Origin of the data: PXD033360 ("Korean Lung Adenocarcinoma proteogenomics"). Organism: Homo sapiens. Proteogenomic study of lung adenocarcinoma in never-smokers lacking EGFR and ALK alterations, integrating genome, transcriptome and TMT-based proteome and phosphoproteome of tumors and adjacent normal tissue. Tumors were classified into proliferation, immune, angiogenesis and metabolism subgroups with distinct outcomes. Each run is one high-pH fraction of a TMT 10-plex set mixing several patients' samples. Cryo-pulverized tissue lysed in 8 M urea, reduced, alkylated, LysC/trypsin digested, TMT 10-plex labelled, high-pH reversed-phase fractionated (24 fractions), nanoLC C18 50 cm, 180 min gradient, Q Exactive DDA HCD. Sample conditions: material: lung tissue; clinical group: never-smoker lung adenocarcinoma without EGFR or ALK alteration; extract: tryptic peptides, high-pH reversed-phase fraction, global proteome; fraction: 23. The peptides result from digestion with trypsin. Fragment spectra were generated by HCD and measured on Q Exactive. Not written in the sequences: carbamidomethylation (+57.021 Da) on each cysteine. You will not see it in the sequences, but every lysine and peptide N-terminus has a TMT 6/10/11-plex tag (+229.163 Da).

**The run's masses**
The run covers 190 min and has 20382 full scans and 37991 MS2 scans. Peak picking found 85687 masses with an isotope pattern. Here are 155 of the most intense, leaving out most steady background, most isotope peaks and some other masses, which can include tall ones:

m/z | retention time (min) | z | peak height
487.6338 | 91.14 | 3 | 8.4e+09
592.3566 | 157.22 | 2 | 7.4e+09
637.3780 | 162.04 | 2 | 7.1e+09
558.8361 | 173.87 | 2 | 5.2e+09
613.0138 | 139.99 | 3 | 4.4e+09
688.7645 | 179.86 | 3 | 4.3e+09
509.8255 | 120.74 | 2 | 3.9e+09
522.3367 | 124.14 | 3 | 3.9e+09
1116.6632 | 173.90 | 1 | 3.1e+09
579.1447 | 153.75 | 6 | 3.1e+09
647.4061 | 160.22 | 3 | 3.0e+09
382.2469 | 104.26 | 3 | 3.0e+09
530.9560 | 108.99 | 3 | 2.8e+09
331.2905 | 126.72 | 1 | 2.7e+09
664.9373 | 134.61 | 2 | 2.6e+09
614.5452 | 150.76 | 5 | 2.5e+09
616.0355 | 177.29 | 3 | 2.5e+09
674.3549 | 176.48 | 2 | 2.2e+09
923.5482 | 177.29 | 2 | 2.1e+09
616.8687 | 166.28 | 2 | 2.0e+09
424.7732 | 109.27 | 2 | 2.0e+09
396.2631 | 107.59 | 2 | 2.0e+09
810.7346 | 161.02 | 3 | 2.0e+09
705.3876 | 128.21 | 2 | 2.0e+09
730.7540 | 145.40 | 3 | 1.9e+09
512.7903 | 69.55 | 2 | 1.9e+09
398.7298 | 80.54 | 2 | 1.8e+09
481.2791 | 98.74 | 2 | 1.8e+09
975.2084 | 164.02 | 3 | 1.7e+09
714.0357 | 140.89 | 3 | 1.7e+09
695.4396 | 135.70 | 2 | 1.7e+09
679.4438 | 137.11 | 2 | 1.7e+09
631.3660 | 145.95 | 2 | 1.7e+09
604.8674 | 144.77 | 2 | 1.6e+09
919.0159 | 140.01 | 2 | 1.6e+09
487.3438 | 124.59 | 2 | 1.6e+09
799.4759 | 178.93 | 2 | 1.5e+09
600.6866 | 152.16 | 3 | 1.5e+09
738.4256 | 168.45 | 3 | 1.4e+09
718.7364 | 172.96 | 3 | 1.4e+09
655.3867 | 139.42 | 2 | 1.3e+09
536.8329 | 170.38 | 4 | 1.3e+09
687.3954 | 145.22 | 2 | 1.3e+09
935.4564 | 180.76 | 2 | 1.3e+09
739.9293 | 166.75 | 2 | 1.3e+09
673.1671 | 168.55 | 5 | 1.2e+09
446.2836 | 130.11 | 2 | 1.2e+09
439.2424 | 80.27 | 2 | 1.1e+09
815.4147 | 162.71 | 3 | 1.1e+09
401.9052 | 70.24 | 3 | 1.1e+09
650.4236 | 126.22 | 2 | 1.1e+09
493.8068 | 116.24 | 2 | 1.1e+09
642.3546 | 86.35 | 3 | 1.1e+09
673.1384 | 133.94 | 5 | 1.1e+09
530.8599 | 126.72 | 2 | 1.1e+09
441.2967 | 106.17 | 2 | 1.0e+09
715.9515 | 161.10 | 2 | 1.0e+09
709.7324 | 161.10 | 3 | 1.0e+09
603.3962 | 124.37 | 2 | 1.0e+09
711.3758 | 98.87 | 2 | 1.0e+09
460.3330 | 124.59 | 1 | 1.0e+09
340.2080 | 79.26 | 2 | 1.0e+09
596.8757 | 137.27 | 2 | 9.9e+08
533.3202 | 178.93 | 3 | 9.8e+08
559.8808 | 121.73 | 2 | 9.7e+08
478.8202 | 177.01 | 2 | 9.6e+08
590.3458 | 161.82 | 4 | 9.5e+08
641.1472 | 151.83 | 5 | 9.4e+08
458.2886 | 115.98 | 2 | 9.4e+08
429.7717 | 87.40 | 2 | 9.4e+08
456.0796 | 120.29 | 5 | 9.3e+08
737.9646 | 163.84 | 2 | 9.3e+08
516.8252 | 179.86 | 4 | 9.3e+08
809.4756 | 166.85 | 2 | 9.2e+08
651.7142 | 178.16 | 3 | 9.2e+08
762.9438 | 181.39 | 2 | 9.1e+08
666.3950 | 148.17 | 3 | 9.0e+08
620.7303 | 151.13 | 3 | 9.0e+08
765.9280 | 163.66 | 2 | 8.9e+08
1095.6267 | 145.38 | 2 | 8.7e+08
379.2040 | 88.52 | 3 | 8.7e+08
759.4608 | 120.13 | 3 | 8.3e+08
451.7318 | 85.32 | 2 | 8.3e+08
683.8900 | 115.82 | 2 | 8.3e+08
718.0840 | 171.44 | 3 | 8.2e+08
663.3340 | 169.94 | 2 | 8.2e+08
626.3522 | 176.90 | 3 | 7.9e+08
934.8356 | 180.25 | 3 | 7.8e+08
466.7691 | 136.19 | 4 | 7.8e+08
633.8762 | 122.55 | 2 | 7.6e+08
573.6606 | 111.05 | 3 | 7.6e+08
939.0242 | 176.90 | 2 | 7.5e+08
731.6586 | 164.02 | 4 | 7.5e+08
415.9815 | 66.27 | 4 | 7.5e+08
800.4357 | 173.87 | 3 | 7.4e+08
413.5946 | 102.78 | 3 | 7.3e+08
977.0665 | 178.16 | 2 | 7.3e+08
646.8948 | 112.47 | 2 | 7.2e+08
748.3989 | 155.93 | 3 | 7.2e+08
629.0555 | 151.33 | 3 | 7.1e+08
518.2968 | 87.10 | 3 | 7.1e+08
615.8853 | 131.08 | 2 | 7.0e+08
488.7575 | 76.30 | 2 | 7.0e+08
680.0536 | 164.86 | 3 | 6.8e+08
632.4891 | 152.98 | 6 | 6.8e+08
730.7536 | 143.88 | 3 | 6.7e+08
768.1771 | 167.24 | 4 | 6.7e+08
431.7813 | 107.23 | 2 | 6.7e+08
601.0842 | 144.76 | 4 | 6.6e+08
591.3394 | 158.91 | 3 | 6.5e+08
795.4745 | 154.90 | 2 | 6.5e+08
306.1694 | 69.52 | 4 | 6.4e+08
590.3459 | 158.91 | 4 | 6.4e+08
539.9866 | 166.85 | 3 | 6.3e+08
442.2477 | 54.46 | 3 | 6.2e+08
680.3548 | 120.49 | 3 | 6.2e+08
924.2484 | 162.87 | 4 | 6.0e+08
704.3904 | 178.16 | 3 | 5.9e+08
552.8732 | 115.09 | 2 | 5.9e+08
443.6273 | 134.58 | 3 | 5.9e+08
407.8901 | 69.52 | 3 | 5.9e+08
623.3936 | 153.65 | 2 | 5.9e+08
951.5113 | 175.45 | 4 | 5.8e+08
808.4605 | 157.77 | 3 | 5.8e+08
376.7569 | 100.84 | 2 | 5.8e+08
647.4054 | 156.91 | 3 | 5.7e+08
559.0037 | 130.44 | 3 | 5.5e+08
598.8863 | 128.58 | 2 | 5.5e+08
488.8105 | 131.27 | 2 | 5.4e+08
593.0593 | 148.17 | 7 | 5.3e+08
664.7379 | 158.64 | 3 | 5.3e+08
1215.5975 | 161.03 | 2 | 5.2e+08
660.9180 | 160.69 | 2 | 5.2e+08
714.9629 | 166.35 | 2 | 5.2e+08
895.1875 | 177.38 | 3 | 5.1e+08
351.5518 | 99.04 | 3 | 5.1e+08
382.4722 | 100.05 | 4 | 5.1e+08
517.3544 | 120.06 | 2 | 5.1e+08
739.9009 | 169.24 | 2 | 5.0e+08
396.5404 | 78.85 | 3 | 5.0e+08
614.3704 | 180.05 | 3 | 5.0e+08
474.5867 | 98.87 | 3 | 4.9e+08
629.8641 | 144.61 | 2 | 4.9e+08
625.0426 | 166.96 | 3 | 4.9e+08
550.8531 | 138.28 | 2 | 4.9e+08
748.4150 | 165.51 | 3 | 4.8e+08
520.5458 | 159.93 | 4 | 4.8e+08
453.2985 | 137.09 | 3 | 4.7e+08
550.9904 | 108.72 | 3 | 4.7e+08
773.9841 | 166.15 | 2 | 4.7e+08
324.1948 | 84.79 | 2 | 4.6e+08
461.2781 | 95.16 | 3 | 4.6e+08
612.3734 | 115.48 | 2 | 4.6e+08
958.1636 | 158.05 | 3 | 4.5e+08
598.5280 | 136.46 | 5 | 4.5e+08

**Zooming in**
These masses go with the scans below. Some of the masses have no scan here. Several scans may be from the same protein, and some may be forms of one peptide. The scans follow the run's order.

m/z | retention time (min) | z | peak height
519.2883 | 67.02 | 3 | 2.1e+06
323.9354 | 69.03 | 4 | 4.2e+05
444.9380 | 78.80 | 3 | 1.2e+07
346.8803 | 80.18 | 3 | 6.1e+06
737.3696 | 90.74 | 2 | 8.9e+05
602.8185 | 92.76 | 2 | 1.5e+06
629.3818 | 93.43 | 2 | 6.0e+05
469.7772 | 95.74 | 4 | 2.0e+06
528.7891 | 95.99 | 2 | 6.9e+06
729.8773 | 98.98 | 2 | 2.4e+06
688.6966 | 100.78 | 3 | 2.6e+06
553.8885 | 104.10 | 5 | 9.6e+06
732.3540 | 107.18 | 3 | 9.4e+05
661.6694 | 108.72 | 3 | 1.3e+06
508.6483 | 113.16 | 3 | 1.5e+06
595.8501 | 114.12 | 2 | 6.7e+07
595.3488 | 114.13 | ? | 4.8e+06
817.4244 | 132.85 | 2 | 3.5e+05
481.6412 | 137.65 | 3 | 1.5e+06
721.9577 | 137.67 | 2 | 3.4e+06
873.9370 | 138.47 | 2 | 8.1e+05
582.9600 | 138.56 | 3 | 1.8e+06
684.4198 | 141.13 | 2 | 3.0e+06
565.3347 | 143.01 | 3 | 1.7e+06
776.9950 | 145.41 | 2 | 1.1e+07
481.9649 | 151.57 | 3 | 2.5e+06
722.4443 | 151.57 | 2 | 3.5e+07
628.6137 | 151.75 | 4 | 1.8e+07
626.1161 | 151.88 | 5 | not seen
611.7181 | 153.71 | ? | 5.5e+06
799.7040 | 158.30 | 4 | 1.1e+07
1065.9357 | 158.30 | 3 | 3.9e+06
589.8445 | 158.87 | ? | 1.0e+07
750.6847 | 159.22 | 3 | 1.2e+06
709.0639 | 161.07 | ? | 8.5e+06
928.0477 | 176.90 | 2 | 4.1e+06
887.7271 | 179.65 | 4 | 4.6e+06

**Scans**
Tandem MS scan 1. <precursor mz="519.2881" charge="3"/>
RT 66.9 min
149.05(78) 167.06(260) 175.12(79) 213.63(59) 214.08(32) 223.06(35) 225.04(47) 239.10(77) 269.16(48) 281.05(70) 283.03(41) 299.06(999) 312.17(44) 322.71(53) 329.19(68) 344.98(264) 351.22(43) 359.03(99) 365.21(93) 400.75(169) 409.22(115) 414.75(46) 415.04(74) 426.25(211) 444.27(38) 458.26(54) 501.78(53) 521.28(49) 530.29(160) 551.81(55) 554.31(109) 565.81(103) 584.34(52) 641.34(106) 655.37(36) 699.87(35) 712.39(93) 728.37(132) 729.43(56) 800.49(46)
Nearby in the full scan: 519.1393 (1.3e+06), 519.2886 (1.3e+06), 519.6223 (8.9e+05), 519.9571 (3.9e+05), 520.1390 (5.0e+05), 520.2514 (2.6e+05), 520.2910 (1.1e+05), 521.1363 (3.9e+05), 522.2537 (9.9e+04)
Rank 1: RSQAGVSSGAPPGR [high, 99%]
Peak labels:
m/z 175.12: y1
m/z 329.19: y3
m/z 426.25: y4
m/z 213.63: y4 2+
m/z 554.31: y6
m/z 641.34: y7
m/z 728.37: y8
m/z 729.43: b5
m/z 365.21: b5 2+
m/z 414.75: b6 2+
m/z 458.26: b7 2+
m/z 501.78: b8 2+
m/z 530.29: b9 2+
m/z 565.81: b10 2+
m/z 312.17: y3-NH3
m/z 409.22: y4-NH3
m/z 584.34: b3-NH3
m/z 655.37: b4-NH3
m/z 712.39: b5-NH3
m/z 521.28: b9-H2O 2+

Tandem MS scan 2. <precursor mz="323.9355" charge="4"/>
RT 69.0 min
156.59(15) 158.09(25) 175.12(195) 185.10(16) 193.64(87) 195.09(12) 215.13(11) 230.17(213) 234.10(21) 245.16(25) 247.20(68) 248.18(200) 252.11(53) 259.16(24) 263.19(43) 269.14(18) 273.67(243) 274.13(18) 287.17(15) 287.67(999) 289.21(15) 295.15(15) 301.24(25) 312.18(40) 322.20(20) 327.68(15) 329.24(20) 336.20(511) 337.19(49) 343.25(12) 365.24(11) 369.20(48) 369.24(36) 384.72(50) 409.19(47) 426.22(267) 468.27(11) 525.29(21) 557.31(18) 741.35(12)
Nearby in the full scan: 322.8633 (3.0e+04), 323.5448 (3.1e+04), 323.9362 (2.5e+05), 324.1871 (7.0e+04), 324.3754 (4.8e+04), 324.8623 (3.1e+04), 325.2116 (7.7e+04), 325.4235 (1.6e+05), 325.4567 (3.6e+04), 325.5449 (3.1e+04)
Rank 1: RMGPPVGGHR [high, 99%]
Peak labels:
m/z 175.12: y1
m/z 312.18: y2
m/z 156.59: y2 2+
m/z 369.20: y3
m/z 185.10: y3 2+
m/z 426.22: y4
m/z 525.29: y5
m/z 193.64: b1 2+
m/z 259.16: b2 2+
m/z 287.67: b3 2+
m/z 336.20: b4 2+
m/z 384.72: b5 2+
m/z 158.09: y1-NH3
m/z 295.15: y2-NH3
m/z 409.19: y4-NH3
m/z 557.31: b3-NH3
m/z 327.68: b4-NH3 2+
m/z 195.09: int. GH
m/z 252.11: int. GGH
m/z 230.17: whole tag

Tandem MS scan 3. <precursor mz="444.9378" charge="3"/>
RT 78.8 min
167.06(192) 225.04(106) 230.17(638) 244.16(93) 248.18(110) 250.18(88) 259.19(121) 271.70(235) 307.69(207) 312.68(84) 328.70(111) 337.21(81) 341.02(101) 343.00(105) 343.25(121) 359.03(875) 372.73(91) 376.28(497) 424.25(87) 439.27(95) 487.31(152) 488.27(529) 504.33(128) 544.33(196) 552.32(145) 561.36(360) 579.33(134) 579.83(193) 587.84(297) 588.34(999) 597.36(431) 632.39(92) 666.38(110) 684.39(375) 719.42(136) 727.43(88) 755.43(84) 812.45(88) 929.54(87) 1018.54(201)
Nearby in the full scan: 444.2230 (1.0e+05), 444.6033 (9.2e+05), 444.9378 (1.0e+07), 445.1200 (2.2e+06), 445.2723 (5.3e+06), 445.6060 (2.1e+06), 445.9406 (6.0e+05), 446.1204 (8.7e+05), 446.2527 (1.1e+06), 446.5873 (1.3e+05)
Rank 1: IRDSAGQK [high, 99%]
Peak labels:
m/z 376.28: y1
m/z 504.33: y2
m/z 561.36: y3
m/z 632.39: y4
m/z 719.42: y5
m/z 343.25: b1
m/z 250.18: b2 2+
m/z 307.69: b3 2+
m/z 487.31: y2-NH3
m/z 244.16: y2-NH3 2+
m/z 544.33: y3-NH3
m/z 597.36: b3-NH3
m/z 684.39: b4-NH3
m/z 755.43: b5-NH3
m/z 812.45: b6-NH3
m/z 439.27: precursor-NH3 3+
m/z 230.17: whole tag

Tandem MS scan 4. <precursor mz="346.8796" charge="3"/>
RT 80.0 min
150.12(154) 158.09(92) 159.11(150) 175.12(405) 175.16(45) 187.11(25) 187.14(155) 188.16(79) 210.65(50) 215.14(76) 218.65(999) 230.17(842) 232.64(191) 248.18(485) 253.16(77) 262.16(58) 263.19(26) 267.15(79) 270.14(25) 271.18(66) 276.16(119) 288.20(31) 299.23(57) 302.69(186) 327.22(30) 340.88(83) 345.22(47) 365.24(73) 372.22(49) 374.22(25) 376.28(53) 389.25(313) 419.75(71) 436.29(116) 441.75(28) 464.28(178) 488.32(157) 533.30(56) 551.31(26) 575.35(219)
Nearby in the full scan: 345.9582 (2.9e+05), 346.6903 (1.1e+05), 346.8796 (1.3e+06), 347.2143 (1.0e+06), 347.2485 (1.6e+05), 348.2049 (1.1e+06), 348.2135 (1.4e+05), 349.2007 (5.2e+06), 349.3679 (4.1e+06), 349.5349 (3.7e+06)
Rank 1: PHSVTLR [high, 99%]
Peak labels:
m/z 175.12: y1
m/z 288.20: y2
m/z 389.25: y3
m/z 488.32: y4
m/z 575.35: y5
m/z 327.22: b1
m/z 464.28: b2
m/z 232.64: b2 2+
m/z 551.31: b3
m/z 276.16: b3 2+
m/z 158.09: y1-NH3
m/z 271.18: y2-NH3
m/z 372.22: y3-NH3
m/z 533.30: b3-H2O
m/z 267.15: b3-H2O 2+
m/z 299.23: a1
m/z 436.29: a2
m/z 340.88: precursor-H2O 3+
m/z 230.17: whole tag

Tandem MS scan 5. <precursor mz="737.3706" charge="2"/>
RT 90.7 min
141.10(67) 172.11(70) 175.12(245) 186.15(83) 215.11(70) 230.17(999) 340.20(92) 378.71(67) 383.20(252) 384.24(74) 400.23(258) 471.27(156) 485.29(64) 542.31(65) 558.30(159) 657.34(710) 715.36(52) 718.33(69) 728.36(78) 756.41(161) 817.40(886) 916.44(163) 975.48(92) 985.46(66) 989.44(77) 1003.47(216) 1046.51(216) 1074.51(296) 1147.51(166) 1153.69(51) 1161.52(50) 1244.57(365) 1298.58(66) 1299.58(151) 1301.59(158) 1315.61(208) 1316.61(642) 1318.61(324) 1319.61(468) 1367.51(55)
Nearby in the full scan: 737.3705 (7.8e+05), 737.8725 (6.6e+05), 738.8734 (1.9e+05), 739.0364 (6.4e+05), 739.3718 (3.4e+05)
Rank 1: PGTGDVCSAPAGR [high, 99%]
Peak labels:
m/z 175.12: y1
m/z 400.23: y4
m/z 471.27: y5
m/z 558.30: y6
m/z 718.33: y7
m/z 817.40: y8
m/z 989.44: y10
m/z 1147.51: y12
m/z 384.24: b2
m/z 485.29: b3
m/z 542.31: b4
m/z 657.34: b5
m/z 756.41: b6
m/z 916.44: b7
m/z 1003.47: b8
m/z 1074.51: b9
m/z 215.11: y2-NH3
m/z 383.20: y4-NH3
m/z 985.46: b8-H2O
m/z 975.48: a8
m/z 1046.51: a9
m/z 728.36: precursor-H2O 2+
m/z 230.17: whole tag

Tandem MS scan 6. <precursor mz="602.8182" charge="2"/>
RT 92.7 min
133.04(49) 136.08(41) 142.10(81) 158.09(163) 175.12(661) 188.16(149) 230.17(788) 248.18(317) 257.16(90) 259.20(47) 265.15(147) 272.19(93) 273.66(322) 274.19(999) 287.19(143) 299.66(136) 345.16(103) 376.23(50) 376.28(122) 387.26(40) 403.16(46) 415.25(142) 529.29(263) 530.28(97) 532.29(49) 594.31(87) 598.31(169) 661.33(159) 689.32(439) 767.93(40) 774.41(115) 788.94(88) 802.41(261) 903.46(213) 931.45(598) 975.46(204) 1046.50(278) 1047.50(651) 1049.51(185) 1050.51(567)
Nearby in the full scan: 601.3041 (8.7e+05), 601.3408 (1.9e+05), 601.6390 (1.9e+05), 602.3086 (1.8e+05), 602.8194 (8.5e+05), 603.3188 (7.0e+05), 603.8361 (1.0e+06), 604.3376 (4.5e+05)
Rank 1: GQNCLEVR [high, 99%]
Peak labels:
m/z 175.12: y1
m/z 274.19: y2
m/z 287.19: b1
m/z 415.25: b2
m/z 529.29: b3
m/z 689.32: b4
m/z 802.41: b5
m/z 931.45: b6
m/z 158.09: y1-NH3
m/z 257.16: y2-NH3
m/z 259.20: a1
m/z 387.26: a2
m/z 661.33: a4
m/z 774.41: a5
m/z 903.46: a6
m/z 594.31: precursor-NH3 2+
m/z 403.16: int. CLE
m/z 133.04: imm(C(cam))
m/z 230.17: whole tag

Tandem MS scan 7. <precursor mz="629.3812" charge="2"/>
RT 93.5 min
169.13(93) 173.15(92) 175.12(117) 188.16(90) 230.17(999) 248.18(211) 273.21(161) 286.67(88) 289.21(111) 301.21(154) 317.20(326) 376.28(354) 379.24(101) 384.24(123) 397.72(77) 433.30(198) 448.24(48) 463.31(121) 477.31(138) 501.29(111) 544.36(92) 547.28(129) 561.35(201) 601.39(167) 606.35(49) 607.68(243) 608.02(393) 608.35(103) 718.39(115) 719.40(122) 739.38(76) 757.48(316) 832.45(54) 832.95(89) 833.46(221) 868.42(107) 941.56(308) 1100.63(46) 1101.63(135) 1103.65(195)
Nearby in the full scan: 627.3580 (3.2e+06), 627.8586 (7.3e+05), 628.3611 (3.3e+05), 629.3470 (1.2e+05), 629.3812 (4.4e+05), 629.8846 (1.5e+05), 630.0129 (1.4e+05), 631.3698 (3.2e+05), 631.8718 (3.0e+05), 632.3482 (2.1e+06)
Rank 1: SPSPVQGK [fairly high, 95%]
Peak labels:
m/z 376.28: y1
m/z 433.30: y2
m/z 561.35: y3
m/z 757.48: y5
m/z 379.24: y5 2+
m/z 941.56: y7
m/z 317.20: b1
m/z 501.29: b3
m/z 289.21: a1
m/z 230.17: whole tag

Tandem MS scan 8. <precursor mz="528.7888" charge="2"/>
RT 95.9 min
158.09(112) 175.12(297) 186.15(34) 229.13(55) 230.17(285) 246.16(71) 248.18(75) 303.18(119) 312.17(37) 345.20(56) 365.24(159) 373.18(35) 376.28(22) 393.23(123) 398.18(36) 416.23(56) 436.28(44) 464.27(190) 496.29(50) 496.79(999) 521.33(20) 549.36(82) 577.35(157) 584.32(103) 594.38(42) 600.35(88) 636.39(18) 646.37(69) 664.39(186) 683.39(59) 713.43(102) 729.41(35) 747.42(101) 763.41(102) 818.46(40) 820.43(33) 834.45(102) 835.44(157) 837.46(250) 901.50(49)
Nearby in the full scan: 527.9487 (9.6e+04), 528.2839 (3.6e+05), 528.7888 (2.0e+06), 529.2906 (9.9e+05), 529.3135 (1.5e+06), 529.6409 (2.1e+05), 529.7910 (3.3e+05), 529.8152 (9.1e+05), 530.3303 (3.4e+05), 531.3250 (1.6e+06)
Rank 1: YAISM[Oxidation]AR [high, 99%]
Peak labels:
m/z 175.12: y1
m/z 246.16: y2
m/z 393.23: b1
m/z 464.27: b2
m/z 577.35: b3
m/z 664.39: b4
m/z 158.09: y1-NH3
m/z 229.13: y2-NH3
m/z 600.35: y6-CH4SO
m/z 646.37: b4-H2O
m/z 747.42: b5-CH4SO
m/z 818.46: b6-CH4SO
m/z 365.24: a1
m/z 436.28: a2
m/z 549.36: a3
m/z 636.39: a4
m/z 496.79: precursor-CH4SO 2+
m/z 230.17: whole tag

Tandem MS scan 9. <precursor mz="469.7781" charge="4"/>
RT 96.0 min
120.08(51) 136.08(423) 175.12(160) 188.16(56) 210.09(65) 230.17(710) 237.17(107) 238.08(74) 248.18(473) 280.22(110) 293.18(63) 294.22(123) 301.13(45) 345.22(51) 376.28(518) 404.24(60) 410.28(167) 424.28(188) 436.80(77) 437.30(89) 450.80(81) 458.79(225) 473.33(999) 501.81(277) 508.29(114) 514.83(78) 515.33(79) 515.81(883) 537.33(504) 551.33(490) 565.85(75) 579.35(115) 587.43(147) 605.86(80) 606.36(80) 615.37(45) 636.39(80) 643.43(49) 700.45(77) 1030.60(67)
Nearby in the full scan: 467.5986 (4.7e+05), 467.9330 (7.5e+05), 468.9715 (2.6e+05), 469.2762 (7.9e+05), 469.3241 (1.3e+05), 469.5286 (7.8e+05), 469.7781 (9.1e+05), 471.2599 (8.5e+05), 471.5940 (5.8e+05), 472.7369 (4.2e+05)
Rank 1: KGDSCLGINPK [medium, 70%]
Peak labels:
m/z 376.28: y1
m/z 473.33: y2
m/z 237.17: y2 2+
m/z 700.45: y4
m/z 587.43: b1
m/z 294.22: b1 2+
m/z 230.17: whole tag

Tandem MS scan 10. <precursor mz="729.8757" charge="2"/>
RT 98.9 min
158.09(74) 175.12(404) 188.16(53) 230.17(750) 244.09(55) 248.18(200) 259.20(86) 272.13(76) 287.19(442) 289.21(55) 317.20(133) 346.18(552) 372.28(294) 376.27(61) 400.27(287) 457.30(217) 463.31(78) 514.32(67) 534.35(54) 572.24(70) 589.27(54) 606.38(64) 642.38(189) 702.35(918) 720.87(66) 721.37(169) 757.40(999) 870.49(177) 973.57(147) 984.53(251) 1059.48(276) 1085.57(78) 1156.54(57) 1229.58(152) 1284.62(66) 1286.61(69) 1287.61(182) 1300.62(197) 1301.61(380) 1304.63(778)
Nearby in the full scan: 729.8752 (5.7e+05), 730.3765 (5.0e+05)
Rank 1: GIGGQDLNEGNR [high, 99%]
Peak labels:
m/z 175.12: y1
m/z 346.18: y3
m/z 589.27: y5
m/z 702.35: y6
m/z 1059.48: y10
m/z 287.19: b1
m/z 400.27: b2
m/z 457.30: b3
m/z 514.32: b4
m/z 642.38: b5
m/z 757.40: b6
m/z 870.49: b7
m/z 984.53: b8
m/z 158.09: y1-NH3
m/z 272.13: y2-NH3
m/z 572.24: y5-NH3
m/z 259.20: a1
m/z 372.28: a2
m/z 720.87: precursor-H2O 2+
m/z 721.37: precursor-NH3 2+
m/z 244.09: int. QD
m/z 230.17: whole tag

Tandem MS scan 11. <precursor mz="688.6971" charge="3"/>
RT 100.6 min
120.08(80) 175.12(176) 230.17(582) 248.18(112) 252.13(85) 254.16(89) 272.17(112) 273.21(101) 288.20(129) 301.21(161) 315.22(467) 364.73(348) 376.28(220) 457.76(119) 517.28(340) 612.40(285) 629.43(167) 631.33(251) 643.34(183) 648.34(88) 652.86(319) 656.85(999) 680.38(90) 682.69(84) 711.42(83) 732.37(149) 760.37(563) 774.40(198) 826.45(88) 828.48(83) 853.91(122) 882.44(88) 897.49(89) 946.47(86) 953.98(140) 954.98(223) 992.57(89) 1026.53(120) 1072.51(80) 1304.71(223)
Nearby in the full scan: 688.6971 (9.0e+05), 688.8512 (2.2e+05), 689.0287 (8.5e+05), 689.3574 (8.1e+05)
Rank 1: ATDNEPSQFSEPRK [high, 99%]
Peak labels:
m/z 376.28: y1
m/z 629.43: y3
m/z 315.22: y3 2+
m/z 992.57: y6
m/z 1304.71: y9
m/z 652.86: y9 2+
m/z 774.40: y11 2+
m/z 882.44: y13 2+
m/z 301.21: b1
m/z 517.28: b3
m/z 631.33: b4
m/z 760.37: b5
m/z 1072.51: b8
m/z 612.40: y3-NH3
m/z 828.48: y5-NH3
m/z 273.21: a1
m/z 732.37: a5
m/z 682.69: precursor-H2O 3+
m/z 254.16: int. PR
m/z 120.08: imm(F)
m/z 230.17: whole tag

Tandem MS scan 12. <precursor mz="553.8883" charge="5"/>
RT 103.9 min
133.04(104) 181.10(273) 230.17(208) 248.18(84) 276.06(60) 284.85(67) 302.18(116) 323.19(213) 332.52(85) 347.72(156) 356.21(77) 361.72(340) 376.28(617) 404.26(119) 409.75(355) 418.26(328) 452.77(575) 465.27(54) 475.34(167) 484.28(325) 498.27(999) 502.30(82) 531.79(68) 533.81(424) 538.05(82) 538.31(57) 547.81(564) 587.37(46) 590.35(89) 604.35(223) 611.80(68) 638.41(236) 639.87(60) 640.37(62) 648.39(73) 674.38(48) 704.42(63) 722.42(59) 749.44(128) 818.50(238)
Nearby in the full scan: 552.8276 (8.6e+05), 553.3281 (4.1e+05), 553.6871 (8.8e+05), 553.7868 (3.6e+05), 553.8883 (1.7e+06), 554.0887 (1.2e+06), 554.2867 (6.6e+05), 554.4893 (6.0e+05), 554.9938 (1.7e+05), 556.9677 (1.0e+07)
Rank 1: RQAHLCVLASNCDEPM[Oxidation]YVK [fairly high, 90%]
Peak labels:
m/z 376.28: y1
m/z 475.34: y2
m/z 638.41: y3
m/z 722.42: b4
m/z 361.72: b4 2+
m/z 418.26: b5 2+
m/z 498.27: b6 2+
m/z 332.52: b6 3+
m/z 547.81: b7 2+
m/z 604.35: b8 2+
m/z 639.87: b9 2+
m/z 818.50: y5-CH4SO
m/z 704.42: b4-H2O
m/z 674.38: b10-H2O 2+
m/z 276.06: int. CD
m/z 133.04: imm(C(cam))
m/z 230.17: whole tag
m/z 640.37: b9 2+ iso1

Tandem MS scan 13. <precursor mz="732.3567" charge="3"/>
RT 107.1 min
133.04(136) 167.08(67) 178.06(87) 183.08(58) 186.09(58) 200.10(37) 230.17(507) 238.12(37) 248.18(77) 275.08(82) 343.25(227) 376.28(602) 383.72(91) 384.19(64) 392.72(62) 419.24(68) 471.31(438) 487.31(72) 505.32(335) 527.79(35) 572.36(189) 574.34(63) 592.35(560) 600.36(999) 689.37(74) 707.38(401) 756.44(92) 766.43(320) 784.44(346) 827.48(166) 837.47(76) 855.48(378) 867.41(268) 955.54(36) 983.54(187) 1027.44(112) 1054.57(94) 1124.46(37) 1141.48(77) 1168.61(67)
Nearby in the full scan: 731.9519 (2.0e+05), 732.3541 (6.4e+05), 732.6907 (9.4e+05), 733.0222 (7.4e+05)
Rank 1: LQEPSAQANCCDSEK [high, 99%]
Peak labels:
m/z 376.28: y1
m/z 505.32: y2
m/z 592.35: y3
m/z 707.38: y4
m/z 867.41: y5
m/z 1027.44: y6
m/z 1141.48: y7
m/z 343.25: b1
m/z 471.31: b2
m/z 600.36: b3
m/z 784.44: b5
m/z 855.48: b6
m/z 983.54: b7
m/z 1054.57: b8
m/z 1168.61: b9
m/z 487.31: y2-H2O
m/z 574.34: y3-H2O
m/z 689.37: y4-H2O
m/z 1124.46: y7-NH3
m/z 766.43: b5-H2O
m/z 837.47: b6-H2O
m/z 572.36: a3
m/z 756.44: a5
m/z 827.48: a6
m/z 955.54: a7
m/z 186.09: int. AN
m/z 200.10: int. AQ
m/z 275.08: int. NC
m/z 384.19: int. PSAQ
m/z 133.04: imm(C(cam))
m/z 230.17: whole tag

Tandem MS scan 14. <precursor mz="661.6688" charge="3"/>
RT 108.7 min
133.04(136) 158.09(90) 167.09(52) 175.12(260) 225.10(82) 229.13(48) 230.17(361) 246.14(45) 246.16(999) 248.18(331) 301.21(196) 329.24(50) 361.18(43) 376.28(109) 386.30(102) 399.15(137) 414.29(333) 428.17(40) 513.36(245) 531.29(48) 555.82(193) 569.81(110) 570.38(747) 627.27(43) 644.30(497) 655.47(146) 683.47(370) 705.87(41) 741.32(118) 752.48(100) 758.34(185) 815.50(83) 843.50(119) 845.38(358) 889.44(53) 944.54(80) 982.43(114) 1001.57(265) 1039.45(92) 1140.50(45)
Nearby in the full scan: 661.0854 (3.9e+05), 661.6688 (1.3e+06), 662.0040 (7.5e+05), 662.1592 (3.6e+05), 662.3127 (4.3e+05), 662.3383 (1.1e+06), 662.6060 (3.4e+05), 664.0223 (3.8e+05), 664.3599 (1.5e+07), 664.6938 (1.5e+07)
Rank 1: ALVGICTGHSNPGEDAR [high, 99%]
Peak labels:
m/z 175.12: y1
m/z 246.16: y2
m/z 361.18: y3
m/z 644.30: y6
m/z 758.34: y7
m/z 845.38: y8
m/z 982.43: y9
m/z 1039.45: y10
m/z 1140.50: y11
m/z 301.21: b1
m/z 414.29: b2
m/z 513.36: b3
m/z 570.38: b4
m/z 683.47: b5
m/z 843.50: b6
m/z 944.54: b7
m/z 1001.57: b8
m/z 569.81: b9 2+
m/z 158.09: y1-NH3
m/z 229.13: y2-NH3
m/z 627.27: y6-NH3
m/z 741.32: y7-NH3
m/z 386.30: a2
m/z 655.47: a5
m/z 815.50: a6
m/z 225.10: int. HS
m/z 399.15: int. PGED
m/z 133.04: imm(C(cam))
m/z 230.17: whole tag

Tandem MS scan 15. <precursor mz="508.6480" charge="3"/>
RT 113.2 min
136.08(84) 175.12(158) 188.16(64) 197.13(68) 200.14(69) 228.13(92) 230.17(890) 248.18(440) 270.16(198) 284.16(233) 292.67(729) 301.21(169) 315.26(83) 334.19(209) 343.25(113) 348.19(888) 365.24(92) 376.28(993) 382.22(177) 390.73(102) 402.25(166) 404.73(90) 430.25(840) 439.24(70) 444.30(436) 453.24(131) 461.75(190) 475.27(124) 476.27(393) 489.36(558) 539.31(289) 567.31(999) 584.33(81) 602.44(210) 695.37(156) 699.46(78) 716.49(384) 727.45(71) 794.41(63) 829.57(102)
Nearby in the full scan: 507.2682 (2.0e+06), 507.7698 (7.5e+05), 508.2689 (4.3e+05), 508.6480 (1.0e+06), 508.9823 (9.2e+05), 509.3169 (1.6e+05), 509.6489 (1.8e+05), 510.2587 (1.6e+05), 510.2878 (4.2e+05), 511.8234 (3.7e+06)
Rank 1: AEHQINLIK [high, 99%]
Peak labels:
m/z 376.28: y1
m/z 489.36: y2
m/z 602.44: y3
m/z 716.49: y4
m/z 829.57: y5
m/z 301.21: b1
m/z 430.25: b2
m/z 567.31: b3
m/z 284.16: b3 2+
m/z 695.37: b4
m/z 348.19: b4 2+
m/z 404.73: b5 2+
m/z 461.75: b6 2+
m/z 699.46: y4-NH3
m/z 453.24: b6-NH3 2+
m/z 402.25: a2
m/z 539.31: a3
m/z 200.14: int. IN-CO
m/z 228.13: int. IN
m/z 230.17: whole tag

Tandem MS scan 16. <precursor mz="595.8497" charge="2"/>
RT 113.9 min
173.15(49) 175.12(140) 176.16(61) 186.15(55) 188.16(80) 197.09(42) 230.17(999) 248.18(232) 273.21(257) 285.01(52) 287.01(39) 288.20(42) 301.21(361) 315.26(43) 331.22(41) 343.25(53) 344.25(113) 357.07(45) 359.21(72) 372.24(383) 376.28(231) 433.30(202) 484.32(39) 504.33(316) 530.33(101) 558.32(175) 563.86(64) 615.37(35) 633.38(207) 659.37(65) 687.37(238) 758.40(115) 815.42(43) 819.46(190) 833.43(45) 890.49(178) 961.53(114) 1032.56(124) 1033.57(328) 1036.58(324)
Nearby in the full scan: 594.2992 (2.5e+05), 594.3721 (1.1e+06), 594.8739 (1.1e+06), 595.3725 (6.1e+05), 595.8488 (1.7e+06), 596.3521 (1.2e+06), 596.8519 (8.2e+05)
Rank 1: AAWEAGK [high, 99%]
Peak labels:
m/z 376.28: y1
m/z 433.30: y2
m/z 504.33: y3
m/z 633.38: y4
m/z 819.46: y5
m/z 890.49: y6
m/z 301.21: b1
m/z 372.24: b2
m/z 558.32: b3
m/z 687.37: b4
m/z 758.40: b5
m/z 815.42: b6
m/z 615.37: y4-H2O
m/z 273.21: a1
m/z 344.25: a2
m/z 530.33: a3
m/z 659.37: a4
m/z 230.17: whole tag

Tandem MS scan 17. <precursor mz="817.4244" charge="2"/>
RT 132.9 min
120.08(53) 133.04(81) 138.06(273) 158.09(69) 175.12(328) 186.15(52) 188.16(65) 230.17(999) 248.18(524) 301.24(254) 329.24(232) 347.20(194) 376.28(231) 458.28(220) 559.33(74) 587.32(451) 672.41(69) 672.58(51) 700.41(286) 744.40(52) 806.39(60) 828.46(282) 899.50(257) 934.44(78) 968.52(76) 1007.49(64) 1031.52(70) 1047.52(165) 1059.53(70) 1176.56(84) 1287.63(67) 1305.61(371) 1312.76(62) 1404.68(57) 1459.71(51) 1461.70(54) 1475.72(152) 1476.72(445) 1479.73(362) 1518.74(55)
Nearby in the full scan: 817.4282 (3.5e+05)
Rank 1: VEELQACVETAR [high, 99%]
Peak labels:
m/z 175.12: y1
m/z 347.20: y3
m/z 806.39: y7
m/z 934.44: y8
m/z 1047.52: y9
m/z 1176.56: y10
m/z 1305.61: y11
m/z 329.24: b1
m/z 458.28: b2
m/z 587.32: b3
m/z 700.41: b4
m/z 828.46: b5
m/z 899.50: b6
m/z 1059.53: b7
m/z 158.09: y1-NH3
m/z 301.24: a1
m/z 559.33: a3
m/z 672.41: a4
m/z 133.04: imm(C(cam))
m/z 230.17: whole tag

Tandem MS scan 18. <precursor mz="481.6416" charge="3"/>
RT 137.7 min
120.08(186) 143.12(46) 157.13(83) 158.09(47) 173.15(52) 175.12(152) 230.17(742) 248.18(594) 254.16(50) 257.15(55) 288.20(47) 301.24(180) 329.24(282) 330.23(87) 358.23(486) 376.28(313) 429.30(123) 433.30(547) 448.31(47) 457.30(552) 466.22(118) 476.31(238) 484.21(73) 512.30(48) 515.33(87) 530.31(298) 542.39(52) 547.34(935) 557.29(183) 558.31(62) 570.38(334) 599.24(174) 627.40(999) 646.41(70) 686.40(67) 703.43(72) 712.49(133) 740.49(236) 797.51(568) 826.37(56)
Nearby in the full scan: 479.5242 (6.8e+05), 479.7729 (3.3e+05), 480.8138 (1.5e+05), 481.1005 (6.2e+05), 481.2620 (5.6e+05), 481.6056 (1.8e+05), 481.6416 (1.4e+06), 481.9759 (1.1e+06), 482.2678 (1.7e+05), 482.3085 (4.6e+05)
Rank 1: QVLGLGVNGK [high, 99%]
Peak labels:
m/z 376.28: y1
m/z 433.30: y2
m/z 547.34: y3
m/z 646.41: y4
m/z 703.43: y5
m/z 358.23: b1
m/z 457.30: b2
m/z 570.38: b3
m/z 627.40: b4
m/z 740.49: b5
m/z 797.51: b6
m/z 530.31: y3-NH3
m/z 686.40: y5-NH3
m/z 330.23: a1
m/z 429.30: a2
m/z 542.39: a3
m/z 712.49: a5
m/z 230.17: whole tag

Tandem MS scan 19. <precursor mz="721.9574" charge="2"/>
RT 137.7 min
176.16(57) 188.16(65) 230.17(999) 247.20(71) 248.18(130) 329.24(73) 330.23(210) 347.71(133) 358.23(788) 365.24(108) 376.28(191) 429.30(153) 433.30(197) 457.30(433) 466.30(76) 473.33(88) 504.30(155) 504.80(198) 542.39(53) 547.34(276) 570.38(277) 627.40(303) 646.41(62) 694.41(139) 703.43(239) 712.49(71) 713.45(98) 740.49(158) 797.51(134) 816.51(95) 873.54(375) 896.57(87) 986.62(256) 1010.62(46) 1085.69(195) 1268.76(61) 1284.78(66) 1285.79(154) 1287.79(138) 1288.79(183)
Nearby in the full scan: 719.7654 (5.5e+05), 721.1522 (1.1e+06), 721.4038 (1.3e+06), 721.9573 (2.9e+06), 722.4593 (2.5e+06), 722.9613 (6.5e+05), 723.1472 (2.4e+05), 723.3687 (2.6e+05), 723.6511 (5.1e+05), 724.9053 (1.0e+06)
Same neutral mass as scan 18, at another charge and at about the same time. Shared peaks include scan 18's b4, b5, b6, y1, y2, y3, y4 and y5.
Rank 1: QVLGLGVNGK [high, 99%]
Peak labels:
m/z 376.28: y1
m/z 433.30: y2
m/z 547.34: y3
m/z 646.41: y4
m/z 703.43: y5
m/z 816.51: y6
m/z 873.54: y7
m/z 986.62: y8
m/z 1085.69: y9
m/z 358.23: b1
m/z 457.30: b2
m/z 570.38: b3
m/z 627.40: b4
m/z 740.49: b5
m/z 797.51: b6
m/z 896.57: b7
m/z 1010.62: b8
m/z 330.23: a1
m/z 429.30: a2
m/z 542.39: a3
m/z 712.49: a5
m/z 713.45: precursor-NH3 2+
m/z 230.17: whole tag

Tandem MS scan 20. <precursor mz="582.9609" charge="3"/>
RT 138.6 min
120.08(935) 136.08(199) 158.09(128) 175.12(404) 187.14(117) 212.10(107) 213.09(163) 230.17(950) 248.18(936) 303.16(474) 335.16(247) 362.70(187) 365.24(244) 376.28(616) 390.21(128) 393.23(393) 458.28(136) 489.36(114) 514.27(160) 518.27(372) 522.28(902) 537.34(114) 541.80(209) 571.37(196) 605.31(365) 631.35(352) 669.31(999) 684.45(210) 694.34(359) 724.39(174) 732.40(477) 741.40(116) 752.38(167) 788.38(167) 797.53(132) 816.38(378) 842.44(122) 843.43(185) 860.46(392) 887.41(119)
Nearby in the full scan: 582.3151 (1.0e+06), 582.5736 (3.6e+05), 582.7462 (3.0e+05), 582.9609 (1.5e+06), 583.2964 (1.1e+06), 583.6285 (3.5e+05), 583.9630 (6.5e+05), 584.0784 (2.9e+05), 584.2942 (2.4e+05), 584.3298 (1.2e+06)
Rank 1: YEM[Oxidation]FAQTLQQSR [high, 99%]
Peak labels:
m/z 175.12: y1
m/z 390.21: y3
m/z 518.27: y4
m/z 631.35: y5
m/z 732.40: y6
m/z 860.46: y7
m/z 393.23: b1
m/z 522.28: b2
m/z 669.31: b3
m/z 816.38: b4
m/z 887.41: b5
m/z 158.09: y1-NH3
m/z 842.44: y7-H2O
m/z 843.43: y7-NH3
m/z 605.31: b3-CH4SO
m/z 752.38: b4-CH4SO
m/z 365.24: a1
m/z 788.38: a4
m/z 120.08: imm(F)
m/z 136.08: imm(Y)
m/z 230.17: whole tag

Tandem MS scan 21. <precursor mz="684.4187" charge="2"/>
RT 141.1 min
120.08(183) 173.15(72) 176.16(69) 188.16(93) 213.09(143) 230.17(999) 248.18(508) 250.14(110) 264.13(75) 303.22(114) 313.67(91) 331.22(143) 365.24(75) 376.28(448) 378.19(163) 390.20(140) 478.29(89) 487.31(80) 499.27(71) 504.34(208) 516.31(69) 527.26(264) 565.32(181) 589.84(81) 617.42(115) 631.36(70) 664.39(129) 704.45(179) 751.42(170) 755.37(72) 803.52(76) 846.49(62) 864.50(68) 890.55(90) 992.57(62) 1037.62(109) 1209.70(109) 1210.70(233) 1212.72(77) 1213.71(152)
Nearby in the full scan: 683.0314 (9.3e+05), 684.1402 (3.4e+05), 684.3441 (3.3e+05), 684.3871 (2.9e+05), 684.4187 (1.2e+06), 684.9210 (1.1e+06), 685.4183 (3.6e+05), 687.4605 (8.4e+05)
Rank 1: TFSVSLQK [high, 99%]
Peak labels:
m/z 376.28: y1
m/z 504.34: y2
m/z 617.42: y3
m/z 704.45: y4
m/z 803.52: y5
m/z 890.55: y6
m/z 1037.62: y7
m/z 331.22: b1
m/z 478.29: b2
m/z 565.32: b3
m/z 664.39: b4
m/z 751.42: b5
m/z 864.50: b6
m/z 992.57: b7
m/z 487.31: y2-NH3
m/z 846.49: b6-H2O
m/z 303.22: a1
m/z 120.08: imm(F)
m/z 230.17: whole tag

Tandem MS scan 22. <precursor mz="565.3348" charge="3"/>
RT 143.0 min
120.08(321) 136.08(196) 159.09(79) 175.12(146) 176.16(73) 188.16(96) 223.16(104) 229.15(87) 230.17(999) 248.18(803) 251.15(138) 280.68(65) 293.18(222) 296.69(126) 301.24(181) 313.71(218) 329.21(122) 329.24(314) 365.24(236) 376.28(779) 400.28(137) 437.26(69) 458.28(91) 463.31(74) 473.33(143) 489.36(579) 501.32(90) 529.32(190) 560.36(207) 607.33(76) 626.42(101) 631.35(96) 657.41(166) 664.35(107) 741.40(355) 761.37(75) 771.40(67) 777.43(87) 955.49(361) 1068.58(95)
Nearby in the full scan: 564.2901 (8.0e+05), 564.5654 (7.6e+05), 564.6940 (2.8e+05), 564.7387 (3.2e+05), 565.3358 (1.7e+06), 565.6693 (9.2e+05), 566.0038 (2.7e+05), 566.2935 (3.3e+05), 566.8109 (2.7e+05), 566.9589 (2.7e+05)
Rank 1: YVDGLFLPPSK [fairly high, 90%]
Peak labels:
m/z 376.28: y1
m/z 463.31: y2
m/z 560.36: y3
m/z 280.68: y3 2+
m/z 657.41: y4
m/z 329.21: y4 2+
m/z 607.33: b3
m/z 664.35: b4
m/z 777.43: b5
m/z 365.24: a1
m/z 120.08: imm(F)
m/z 136.08: imm(Y)
m/z 230.17: whole tag

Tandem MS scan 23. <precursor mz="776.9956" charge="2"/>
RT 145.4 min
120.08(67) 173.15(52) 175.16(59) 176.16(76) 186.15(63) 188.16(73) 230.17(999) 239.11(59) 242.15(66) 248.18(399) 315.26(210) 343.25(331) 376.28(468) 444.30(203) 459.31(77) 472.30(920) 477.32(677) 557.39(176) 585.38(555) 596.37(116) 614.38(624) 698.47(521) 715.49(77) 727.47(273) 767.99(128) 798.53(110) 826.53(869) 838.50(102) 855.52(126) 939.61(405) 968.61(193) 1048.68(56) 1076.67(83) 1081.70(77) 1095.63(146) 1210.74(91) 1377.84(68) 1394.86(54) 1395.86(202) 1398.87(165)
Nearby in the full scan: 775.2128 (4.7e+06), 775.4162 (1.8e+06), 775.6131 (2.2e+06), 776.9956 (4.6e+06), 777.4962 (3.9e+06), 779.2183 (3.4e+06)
Rank 1: LEILQIHTK [high, 99%]
Peak labels:
m/z 376.28: y1
m/z 477.32: y2
m/z 614.38: y3
m/z 727.47: y4
m/z 855.52: y5
m/z 968.61: y6
m/z 1081.70: y7
m/z 1210.74: y8
m/z 343.25: b1
m/z 472.30: b2
m/z 585.38: b3
m/z 698.47: b4
m/z 826.53: b5
m/z 939.61: b6
m/z 1076.67: b7
m/z 459.31: y2-H2O
m/z 596.37: y3-H2O
m/z 838.50: y5-NH3
m/z 315.26: a1
m/z 444.30: a2
m/z 557.39: a3
m/z 798.53: a5
m/z 1048.68: a7
m/z 767.99: precursor-H2O 2+
m/z 239.11: int. HT
m/z 242.15: int. LQ
m/z 230.17: whole tag

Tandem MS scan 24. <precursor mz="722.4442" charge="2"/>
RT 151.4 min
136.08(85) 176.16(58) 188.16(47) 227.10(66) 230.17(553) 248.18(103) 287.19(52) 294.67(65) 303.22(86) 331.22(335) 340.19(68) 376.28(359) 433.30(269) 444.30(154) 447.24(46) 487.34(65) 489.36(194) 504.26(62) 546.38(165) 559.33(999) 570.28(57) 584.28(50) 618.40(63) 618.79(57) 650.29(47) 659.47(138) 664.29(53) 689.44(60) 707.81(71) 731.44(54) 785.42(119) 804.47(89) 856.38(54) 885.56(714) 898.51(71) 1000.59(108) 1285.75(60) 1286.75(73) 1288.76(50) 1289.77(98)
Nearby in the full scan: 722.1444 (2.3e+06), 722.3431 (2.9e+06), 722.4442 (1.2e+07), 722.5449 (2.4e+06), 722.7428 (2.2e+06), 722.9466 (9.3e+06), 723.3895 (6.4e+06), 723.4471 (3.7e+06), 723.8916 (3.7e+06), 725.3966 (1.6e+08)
Rank 1: TIDPELLGK [high, 99%]
Peak labels:
m/z 376.28: y1
m/z 433.30: y2
m/z 546.38: y3
m/z 659.47: y4
m/z 885.56: y6
m/z 1000.59: y7
m/z 331.22: b1
m/z 444.30: b2
m/z 559.33: b3
m/z 785.42: b5
m/z 898.51: b6
m/z 303.22: a1
m/z 227.10: int. PE
m/z 340.19: int. PEL
m/z 230.17: whole tag

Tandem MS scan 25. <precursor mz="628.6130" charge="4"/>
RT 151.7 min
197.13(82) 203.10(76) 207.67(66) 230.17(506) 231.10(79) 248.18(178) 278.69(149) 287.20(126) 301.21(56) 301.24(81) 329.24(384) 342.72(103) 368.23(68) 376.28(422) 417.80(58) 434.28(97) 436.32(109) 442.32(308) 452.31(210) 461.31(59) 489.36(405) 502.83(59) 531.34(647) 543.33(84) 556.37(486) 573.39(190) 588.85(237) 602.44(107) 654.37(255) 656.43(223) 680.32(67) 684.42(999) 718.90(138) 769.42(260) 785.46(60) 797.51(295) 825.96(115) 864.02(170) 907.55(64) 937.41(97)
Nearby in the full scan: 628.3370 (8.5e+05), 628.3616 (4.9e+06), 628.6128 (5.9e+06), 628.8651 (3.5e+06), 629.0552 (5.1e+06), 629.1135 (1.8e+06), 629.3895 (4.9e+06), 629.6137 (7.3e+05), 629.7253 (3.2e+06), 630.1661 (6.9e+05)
Rank 1: VINQILTEM[Oxidation]DGMSTKK [low, 50%]; VINQILTEMDGM[Oxidation]STKK [low, 40%]
These differ only in where the modification sits.
Peak labels (best match):
m/z 376.28: y1
m/z 417.80: y3 2+
m/z 461.31: y4 2+
m/z 329.24: b1
m/z 442.32: b2
m/z 556.37: b3
m/z 684.42: b4
m/z 797.51: b5
m/z 452.31: y4-H2O 2+
m/z 301.24: a1
m/z 656.43: a4
m/z 203.10: int. TE-CO
m/z 231.10: int. TE
m/z 230.17: whole tag

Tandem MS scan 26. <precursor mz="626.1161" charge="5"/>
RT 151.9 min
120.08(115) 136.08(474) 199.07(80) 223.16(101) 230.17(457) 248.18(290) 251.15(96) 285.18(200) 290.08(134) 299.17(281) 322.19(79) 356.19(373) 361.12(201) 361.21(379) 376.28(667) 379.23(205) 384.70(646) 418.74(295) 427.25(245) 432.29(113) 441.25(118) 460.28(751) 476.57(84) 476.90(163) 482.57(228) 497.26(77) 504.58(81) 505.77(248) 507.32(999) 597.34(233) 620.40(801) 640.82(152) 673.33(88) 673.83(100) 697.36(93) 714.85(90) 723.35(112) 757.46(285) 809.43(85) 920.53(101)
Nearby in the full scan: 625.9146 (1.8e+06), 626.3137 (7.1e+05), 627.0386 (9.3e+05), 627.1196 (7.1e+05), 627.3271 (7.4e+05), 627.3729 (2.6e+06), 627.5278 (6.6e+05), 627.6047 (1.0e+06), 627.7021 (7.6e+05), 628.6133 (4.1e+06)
Rank 1: MVHNGIEYGDM[Oxidation]QLICEAYHLMK [fairly high, 90%]
Peak labels:
m/z 376.28: y1
m/z 507.32: y2
m/z 620.40: y3
m/z 757.46: y4
m/z 379.23: y4 2+
m/z 920.53: y5
m/z 640.82: y8 2+
m/z 697.36: y9 2+
m/z 361.21: b1
m/z 460.28: b2
m/z 597.34: b3
m/z 299.17: b3 2+
m/z 356.19: b4 2+
m/z 384.70: b5 2+
m/z 441.25: b6 2+
m/z 505.77: b7 2+
m/z 673.33: b10 2+
m/z 809.43: y11-NH3 2+
m/z 497.26: b7-NH3 2+
m/z 432.29: a2
m/z 223.16: int. HL-CO
m/z 251.15: int. HL
m/z 290.08: int. CE
m/z 361.12: int. CEA
m/z 136.08: imm(Y)
m/z 230.17: whole tag
m/z 673.83: b10 2+ iso1

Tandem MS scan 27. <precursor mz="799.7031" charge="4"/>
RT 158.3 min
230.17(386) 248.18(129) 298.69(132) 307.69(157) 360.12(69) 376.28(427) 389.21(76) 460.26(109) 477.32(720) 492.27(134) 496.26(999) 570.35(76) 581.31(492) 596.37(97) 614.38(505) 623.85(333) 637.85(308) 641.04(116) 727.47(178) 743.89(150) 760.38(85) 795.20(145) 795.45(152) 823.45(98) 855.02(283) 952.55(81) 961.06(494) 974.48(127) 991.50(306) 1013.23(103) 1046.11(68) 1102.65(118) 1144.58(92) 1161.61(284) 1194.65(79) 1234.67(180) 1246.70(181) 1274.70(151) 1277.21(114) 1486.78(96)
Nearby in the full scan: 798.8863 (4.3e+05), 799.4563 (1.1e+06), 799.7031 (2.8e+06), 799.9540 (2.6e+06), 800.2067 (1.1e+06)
Rank 1: FDREVDIGIPDATGRLEILQIHTK with an M+1 precursor [fairly high, 90%]
Peak labels:
m/z 376.28: y1
m/z 477.32: y2
m/z 614.38: y3
m/z 307.69: y3 2+
m/z 727.47: y4
m/z 855.02: y13 2+
m/z 570.35: y13 3+
m/z 961.06: y15 2+
m/z 641.04: y15 3+
m/z 1046.11: y17 2+
m/z 1102.65: y18 2+
m/z 492.27: b2
m/z 389.21: b4 2+
m/z 991.50: b6
m/z 496.26: b6 2+
m/z 1161.61: b8
m/z 581.31: b8 2+
m/z 1274.70: b9
m/z 637.85: b9 2+
m/z 1486.78: b11
m/z 743.89: b11 2+
m/z 1234.67: b20 2+
m/z 823.45: b20 3+
m/z 596.37: y3-H2O
m/z 298.69: y3-H2O 2+
m/z 952.55: y15-NH3 2+
m/z 760.38: b4-NH3
m/z 974.48: b6-NH3
m/z 1144.58: b8-NH3
m/z 1246.70: a9
m/z 795.20: precursor-NH3 4+
m/z 230.17: whole tag
m/z 795.45: precursor-NH3 4+ iso1

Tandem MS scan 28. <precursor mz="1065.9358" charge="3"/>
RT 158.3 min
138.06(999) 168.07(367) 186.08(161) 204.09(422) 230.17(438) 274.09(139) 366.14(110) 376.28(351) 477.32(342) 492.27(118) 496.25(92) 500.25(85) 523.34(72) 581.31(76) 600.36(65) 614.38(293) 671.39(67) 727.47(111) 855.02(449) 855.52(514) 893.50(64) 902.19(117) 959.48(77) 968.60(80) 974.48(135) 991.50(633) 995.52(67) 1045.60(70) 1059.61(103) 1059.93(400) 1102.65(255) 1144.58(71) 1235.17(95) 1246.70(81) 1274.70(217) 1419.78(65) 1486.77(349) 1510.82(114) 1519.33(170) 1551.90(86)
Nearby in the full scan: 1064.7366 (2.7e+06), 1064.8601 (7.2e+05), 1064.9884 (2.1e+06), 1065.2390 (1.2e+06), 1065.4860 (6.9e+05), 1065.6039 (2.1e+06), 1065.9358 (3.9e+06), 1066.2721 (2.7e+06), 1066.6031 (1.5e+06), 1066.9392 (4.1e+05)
Rank 1: FDREVDIGIPDATGRLEILQIHTK with an M+1 precursor [fairly high, 90%]
Peak labels:
m/z 376.28: y1
m/z 477.32: y2
m/z 614.38: y3
m/z 727.47: y4
m/z 855.52: y5
m/z 968.60: y6
m/z 855.02: y13 2+
m/z 1102.65: y18 2+
m/z 492.27: b2
m/z 991.50: b6
m/z 496.25: b6 2+
m/z 581.31: b8 2+
m/z 1274.70: b9
m/z 1486.77: b11
m/z 974.48: b6-NH3
m/z 1144.58: b8-NH3
m/z 1246.70: a9
m/z 1059.61: precursor-H2O 3+
m/z 1059.93: precursor-NH3 3+
m/z 500.25: int. DREV
m/z 230.17: whole tag

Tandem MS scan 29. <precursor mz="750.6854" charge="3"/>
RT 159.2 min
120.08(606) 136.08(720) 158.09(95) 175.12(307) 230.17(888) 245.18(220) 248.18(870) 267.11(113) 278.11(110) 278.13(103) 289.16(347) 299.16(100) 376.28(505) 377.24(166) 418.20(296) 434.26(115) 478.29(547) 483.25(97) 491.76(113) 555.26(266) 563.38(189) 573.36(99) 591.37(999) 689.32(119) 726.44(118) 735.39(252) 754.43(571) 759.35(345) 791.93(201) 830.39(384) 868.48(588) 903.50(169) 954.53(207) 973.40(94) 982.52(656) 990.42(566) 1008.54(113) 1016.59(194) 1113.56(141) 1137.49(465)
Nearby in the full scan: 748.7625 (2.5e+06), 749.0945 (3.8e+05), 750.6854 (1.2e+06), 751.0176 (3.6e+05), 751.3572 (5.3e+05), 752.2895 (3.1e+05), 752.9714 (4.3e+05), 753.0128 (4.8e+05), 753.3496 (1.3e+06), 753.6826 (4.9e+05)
Rank 1: FTIYNNMFCAGFHEGGR [high, 99%]
Peak labels:
m/z 175.12: y1
m/z 289.16: y3
m/z 418.20: y4
m/z 555.26: y5
m/z 278.13: y5 2+
m/z 759.35: y7
m/z 830.39: y8
m/z 990.42: y9
m/z 1137.49: y10
m/z 377.24: b1
m/z 478.29: b2
m/z 591.37: b3
m/z 754.43: b4
m/z 868.48: b5
m/z 982.52: b6
m/z 1113.56: b7
m/z 158.09: y1-NH3
m/z 973.40: y9-NH3
m/z 573.36: b3-H2O
m/z 563.38: a3
m/z 726.44: a4
m/z 954.53: a6
m/z 267.11: int. HE
m/z 278.11: int. YN
m/z 120.08: imm(F)
m/z 136.08: imm(Y)
m/z 230.17: whole tag

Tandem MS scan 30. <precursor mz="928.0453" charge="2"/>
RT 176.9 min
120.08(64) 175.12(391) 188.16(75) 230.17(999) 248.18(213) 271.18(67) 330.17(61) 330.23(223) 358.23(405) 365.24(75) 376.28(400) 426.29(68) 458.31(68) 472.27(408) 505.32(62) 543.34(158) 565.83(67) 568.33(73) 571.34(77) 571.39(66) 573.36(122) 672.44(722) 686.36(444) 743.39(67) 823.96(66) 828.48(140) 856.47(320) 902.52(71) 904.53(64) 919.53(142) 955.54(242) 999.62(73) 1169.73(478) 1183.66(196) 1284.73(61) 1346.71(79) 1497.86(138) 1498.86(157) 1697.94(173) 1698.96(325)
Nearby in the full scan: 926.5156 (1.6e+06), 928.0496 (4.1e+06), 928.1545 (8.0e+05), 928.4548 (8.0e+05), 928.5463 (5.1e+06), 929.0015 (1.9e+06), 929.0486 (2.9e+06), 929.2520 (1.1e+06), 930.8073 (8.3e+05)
Rank 1: QNVDGLVLDTLAVIR [high, 99%]
Peak labels:
m/z 175.12: y1
m/z 458.31: y4
m/z 571.39: y5
m/z 672.44: y6
m/z 999.62: y9
m/z 1169.73: y11
m/z 1497.86: y14
m/z 358.23: b1
m/z 472.27: b2
m/z 571.34: b3
m/z 686.36: b4
m/z 743.39: b5
m/z 856.47: b6
m/z 955.54: b7
m/z 1183.66: b9
m/z 271.18: y2-NH3
m/z 330.23: a1
m/z 543.34: a3
m/z 828.48: a6
m/z 919.53: precursor-NH3 2+
m/z 330.17: int. LDT
m/z 230.17: whole tag
m/z 1498.86: y14 iso1

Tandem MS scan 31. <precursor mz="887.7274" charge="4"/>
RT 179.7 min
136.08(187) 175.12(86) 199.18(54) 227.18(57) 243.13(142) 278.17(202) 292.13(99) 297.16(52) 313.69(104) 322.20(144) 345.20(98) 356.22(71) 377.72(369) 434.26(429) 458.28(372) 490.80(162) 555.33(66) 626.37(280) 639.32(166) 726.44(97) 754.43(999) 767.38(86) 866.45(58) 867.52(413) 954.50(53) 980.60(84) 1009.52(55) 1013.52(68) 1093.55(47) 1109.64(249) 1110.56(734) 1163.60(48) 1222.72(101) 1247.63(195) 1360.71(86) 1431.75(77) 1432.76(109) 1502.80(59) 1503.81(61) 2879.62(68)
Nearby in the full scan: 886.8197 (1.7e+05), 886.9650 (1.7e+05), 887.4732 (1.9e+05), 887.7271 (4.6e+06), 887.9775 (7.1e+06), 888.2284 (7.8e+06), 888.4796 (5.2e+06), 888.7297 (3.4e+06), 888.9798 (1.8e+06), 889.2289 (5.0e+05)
Rank 1: DLPAQLLELYQQGFSLAALHPFVQPTHER [high, 99%]
Peak labels:
m/z 175.12: y1
m/z 639.32: y5
m/z 767.38: y6
m/z 866.45: y7
m/z 1013.52: y8
m/z 1110.56: y9
m/z 1247.63: y10
m/z 1360.71: y11
m/z 1431.75: y12
m/z 1502.80: y13
m/z 1163.60: y20 2+
m/z 345.20: b1
m/z 458.28: b2
m/z 555.33: b3
m/z 626.37: b4
m/z 754.43: b5
m/z 867.52: b6
m/z 980.60: b7
m/z 1109.64: b8
m/z 1222.72: b9
m/z 1093.55: y9-NH3
m/z 1009.52: y18-NH3 2+
m/z 726.44: a5
m/z 199.18: int. LL-CO
m/z 227.18: int. LL
m/z 243.13: int. LE
m/z 292.13: int. YQ
m/z 297.16: int. PAQ
m/z 356.22: int. LLE
m/z 136.08: imm(Y)
m/z 1432.76: y12 iso1
m/z 1503.81: y13 iso1

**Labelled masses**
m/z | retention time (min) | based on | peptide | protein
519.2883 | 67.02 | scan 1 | RSQAGVSSGAPPGR | NUMA1
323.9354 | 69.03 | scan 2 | RMGPPVGGHR | HNRNPL
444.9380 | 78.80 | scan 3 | IRDSAGQK | PGD
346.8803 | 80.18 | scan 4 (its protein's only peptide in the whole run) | PHSVTLR | PDLIM4 (rests on one peptide)
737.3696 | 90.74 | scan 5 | PGTGDVCSAPAGR | RFTN1
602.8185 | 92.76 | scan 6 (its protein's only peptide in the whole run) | GQNCLEVR | ZBTB7B (rests on one peptide)
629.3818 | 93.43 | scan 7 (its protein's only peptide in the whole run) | SPSPVQGK | ZFP91 (rests on one peptide)
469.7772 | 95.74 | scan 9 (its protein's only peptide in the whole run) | KGDSCLGINPK (uncertain) | NRDE2, if the peptide is right (rests on one peptide)
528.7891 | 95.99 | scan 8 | YAISM[Oxidation]AR | LCP1
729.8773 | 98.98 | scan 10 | GIGGQDLNEGNR | LCP1
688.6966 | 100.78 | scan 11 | ATDNEPSQFSEPRK | EMILIN2
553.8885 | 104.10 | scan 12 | RQAHLCVLASNCDEPM[Oxidation]YVK | RPS12
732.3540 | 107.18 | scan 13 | LQEPSAQANCCDSEK | EMILIN2
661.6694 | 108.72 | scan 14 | ALVGICTGHSNPGEDAR | RFTN1
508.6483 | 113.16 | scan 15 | AEHQINLIK | RPS12
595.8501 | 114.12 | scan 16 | AAWEAGK | ACAT1
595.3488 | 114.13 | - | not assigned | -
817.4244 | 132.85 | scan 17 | VEELQACVETAR | NUMA1
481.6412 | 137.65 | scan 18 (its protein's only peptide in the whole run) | QVLGLGVNGK | MAPKAPK3 (rests on one peptide)
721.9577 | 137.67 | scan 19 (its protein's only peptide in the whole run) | QVLGLGVNGK | MAPKAPK3 (rests on one peptide)
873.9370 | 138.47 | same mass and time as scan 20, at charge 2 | YEM[Oxidation]FAQTLQQSR | VCP
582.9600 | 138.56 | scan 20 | YEM[Oxidation]FAQTLQQSR | VCP
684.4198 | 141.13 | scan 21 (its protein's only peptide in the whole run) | TFSVSLQK | EXOC6 (rests on one peptide)
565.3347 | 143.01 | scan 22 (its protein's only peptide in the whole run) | YVDGLFLPPSK | ZC3H11A (or a close relative) (rests on one peptide)
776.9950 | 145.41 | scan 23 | LEILQIHTK | VCP
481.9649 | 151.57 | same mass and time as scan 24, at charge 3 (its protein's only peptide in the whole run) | TIDPELLGK | GNS (rests on one peptide)
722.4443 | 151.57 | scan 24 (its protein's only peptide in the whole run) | TIDPELLGK | GNS (rests on one peptide)
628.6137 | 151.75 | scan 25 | VINQILTEM[Oxidation]DGMSTKK (site uncertain) | VCP
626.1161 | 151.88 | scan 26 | MVHNGIEYGDM[Oxidation]QLICEAYHLMK | PGD
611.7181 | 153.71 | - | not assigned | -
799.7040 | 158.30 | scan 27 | FDREVDIGIPDATGRLEILQIHTK with an M+1 precursor | VCP
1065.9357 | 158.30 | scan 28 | FDREVDIGIPDATGRLEILQIHTK with an M+1 precursor | VCP
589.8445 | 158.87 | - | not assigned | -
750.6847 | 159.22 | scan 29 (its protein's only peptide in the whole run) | FTIYNNMFCAGFHEGGR | F9 (rests on one peptide)
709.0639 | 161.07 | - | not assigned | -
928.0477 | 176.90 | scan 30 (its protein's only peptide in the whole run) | QNVDGLVLDTLAVIR | RSPRY1 (rests on one peptide)
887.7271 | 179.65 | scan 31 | DLPAQLLELYQQGFSLAALHPFVQPTHER | RFTN1

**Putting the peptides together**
- Scans 1 and 17: 2 peptides of Nuclear mitotic apparatus protein 1 (NUMA1, Q14980). These scans cover residues 652-663 and 1886-1899 of its 2115 residues.
- Scans 3 and 26: 2 peptides of 6-phosphogluconate dehydrogenase, decarboxylating (PGD, P52209). These scans cover residues 185-206 and 254-261 of its 483 residues.
- Scans 5, 14 and 31: 3 peptides of Raftlin (RFTN1, Q14699). These scans cover residues 64-92, 205-217 and 546-562 of its 578 residues.
- Scans 8 and 10: 2 peptides of Plastin-2 (LCP1, P13796). These scans cover residues 477-488 and 585-591 of its 627 residues.
- Scans 11 and 13: 2 peptides of EMILIN-2 (EMILIN2, Q9BXX0). These scans cover residues 143-156 and 387-401 of its 1053 residues.
- Scans 12 and 15: 2 peptides of Small ribosomal subunit protein eS12 (RPS12, P25398). These scans cover residues 45-63 and 70-78 of its 132 residues.
- Scans 20, 23, 25, 27 and 28: 4 peptides of Transitional endoplasmic reticulum ATPase (VCP, P55072). These scans cover residues 363-386, 600-615 and 755-766 of its 806 residues.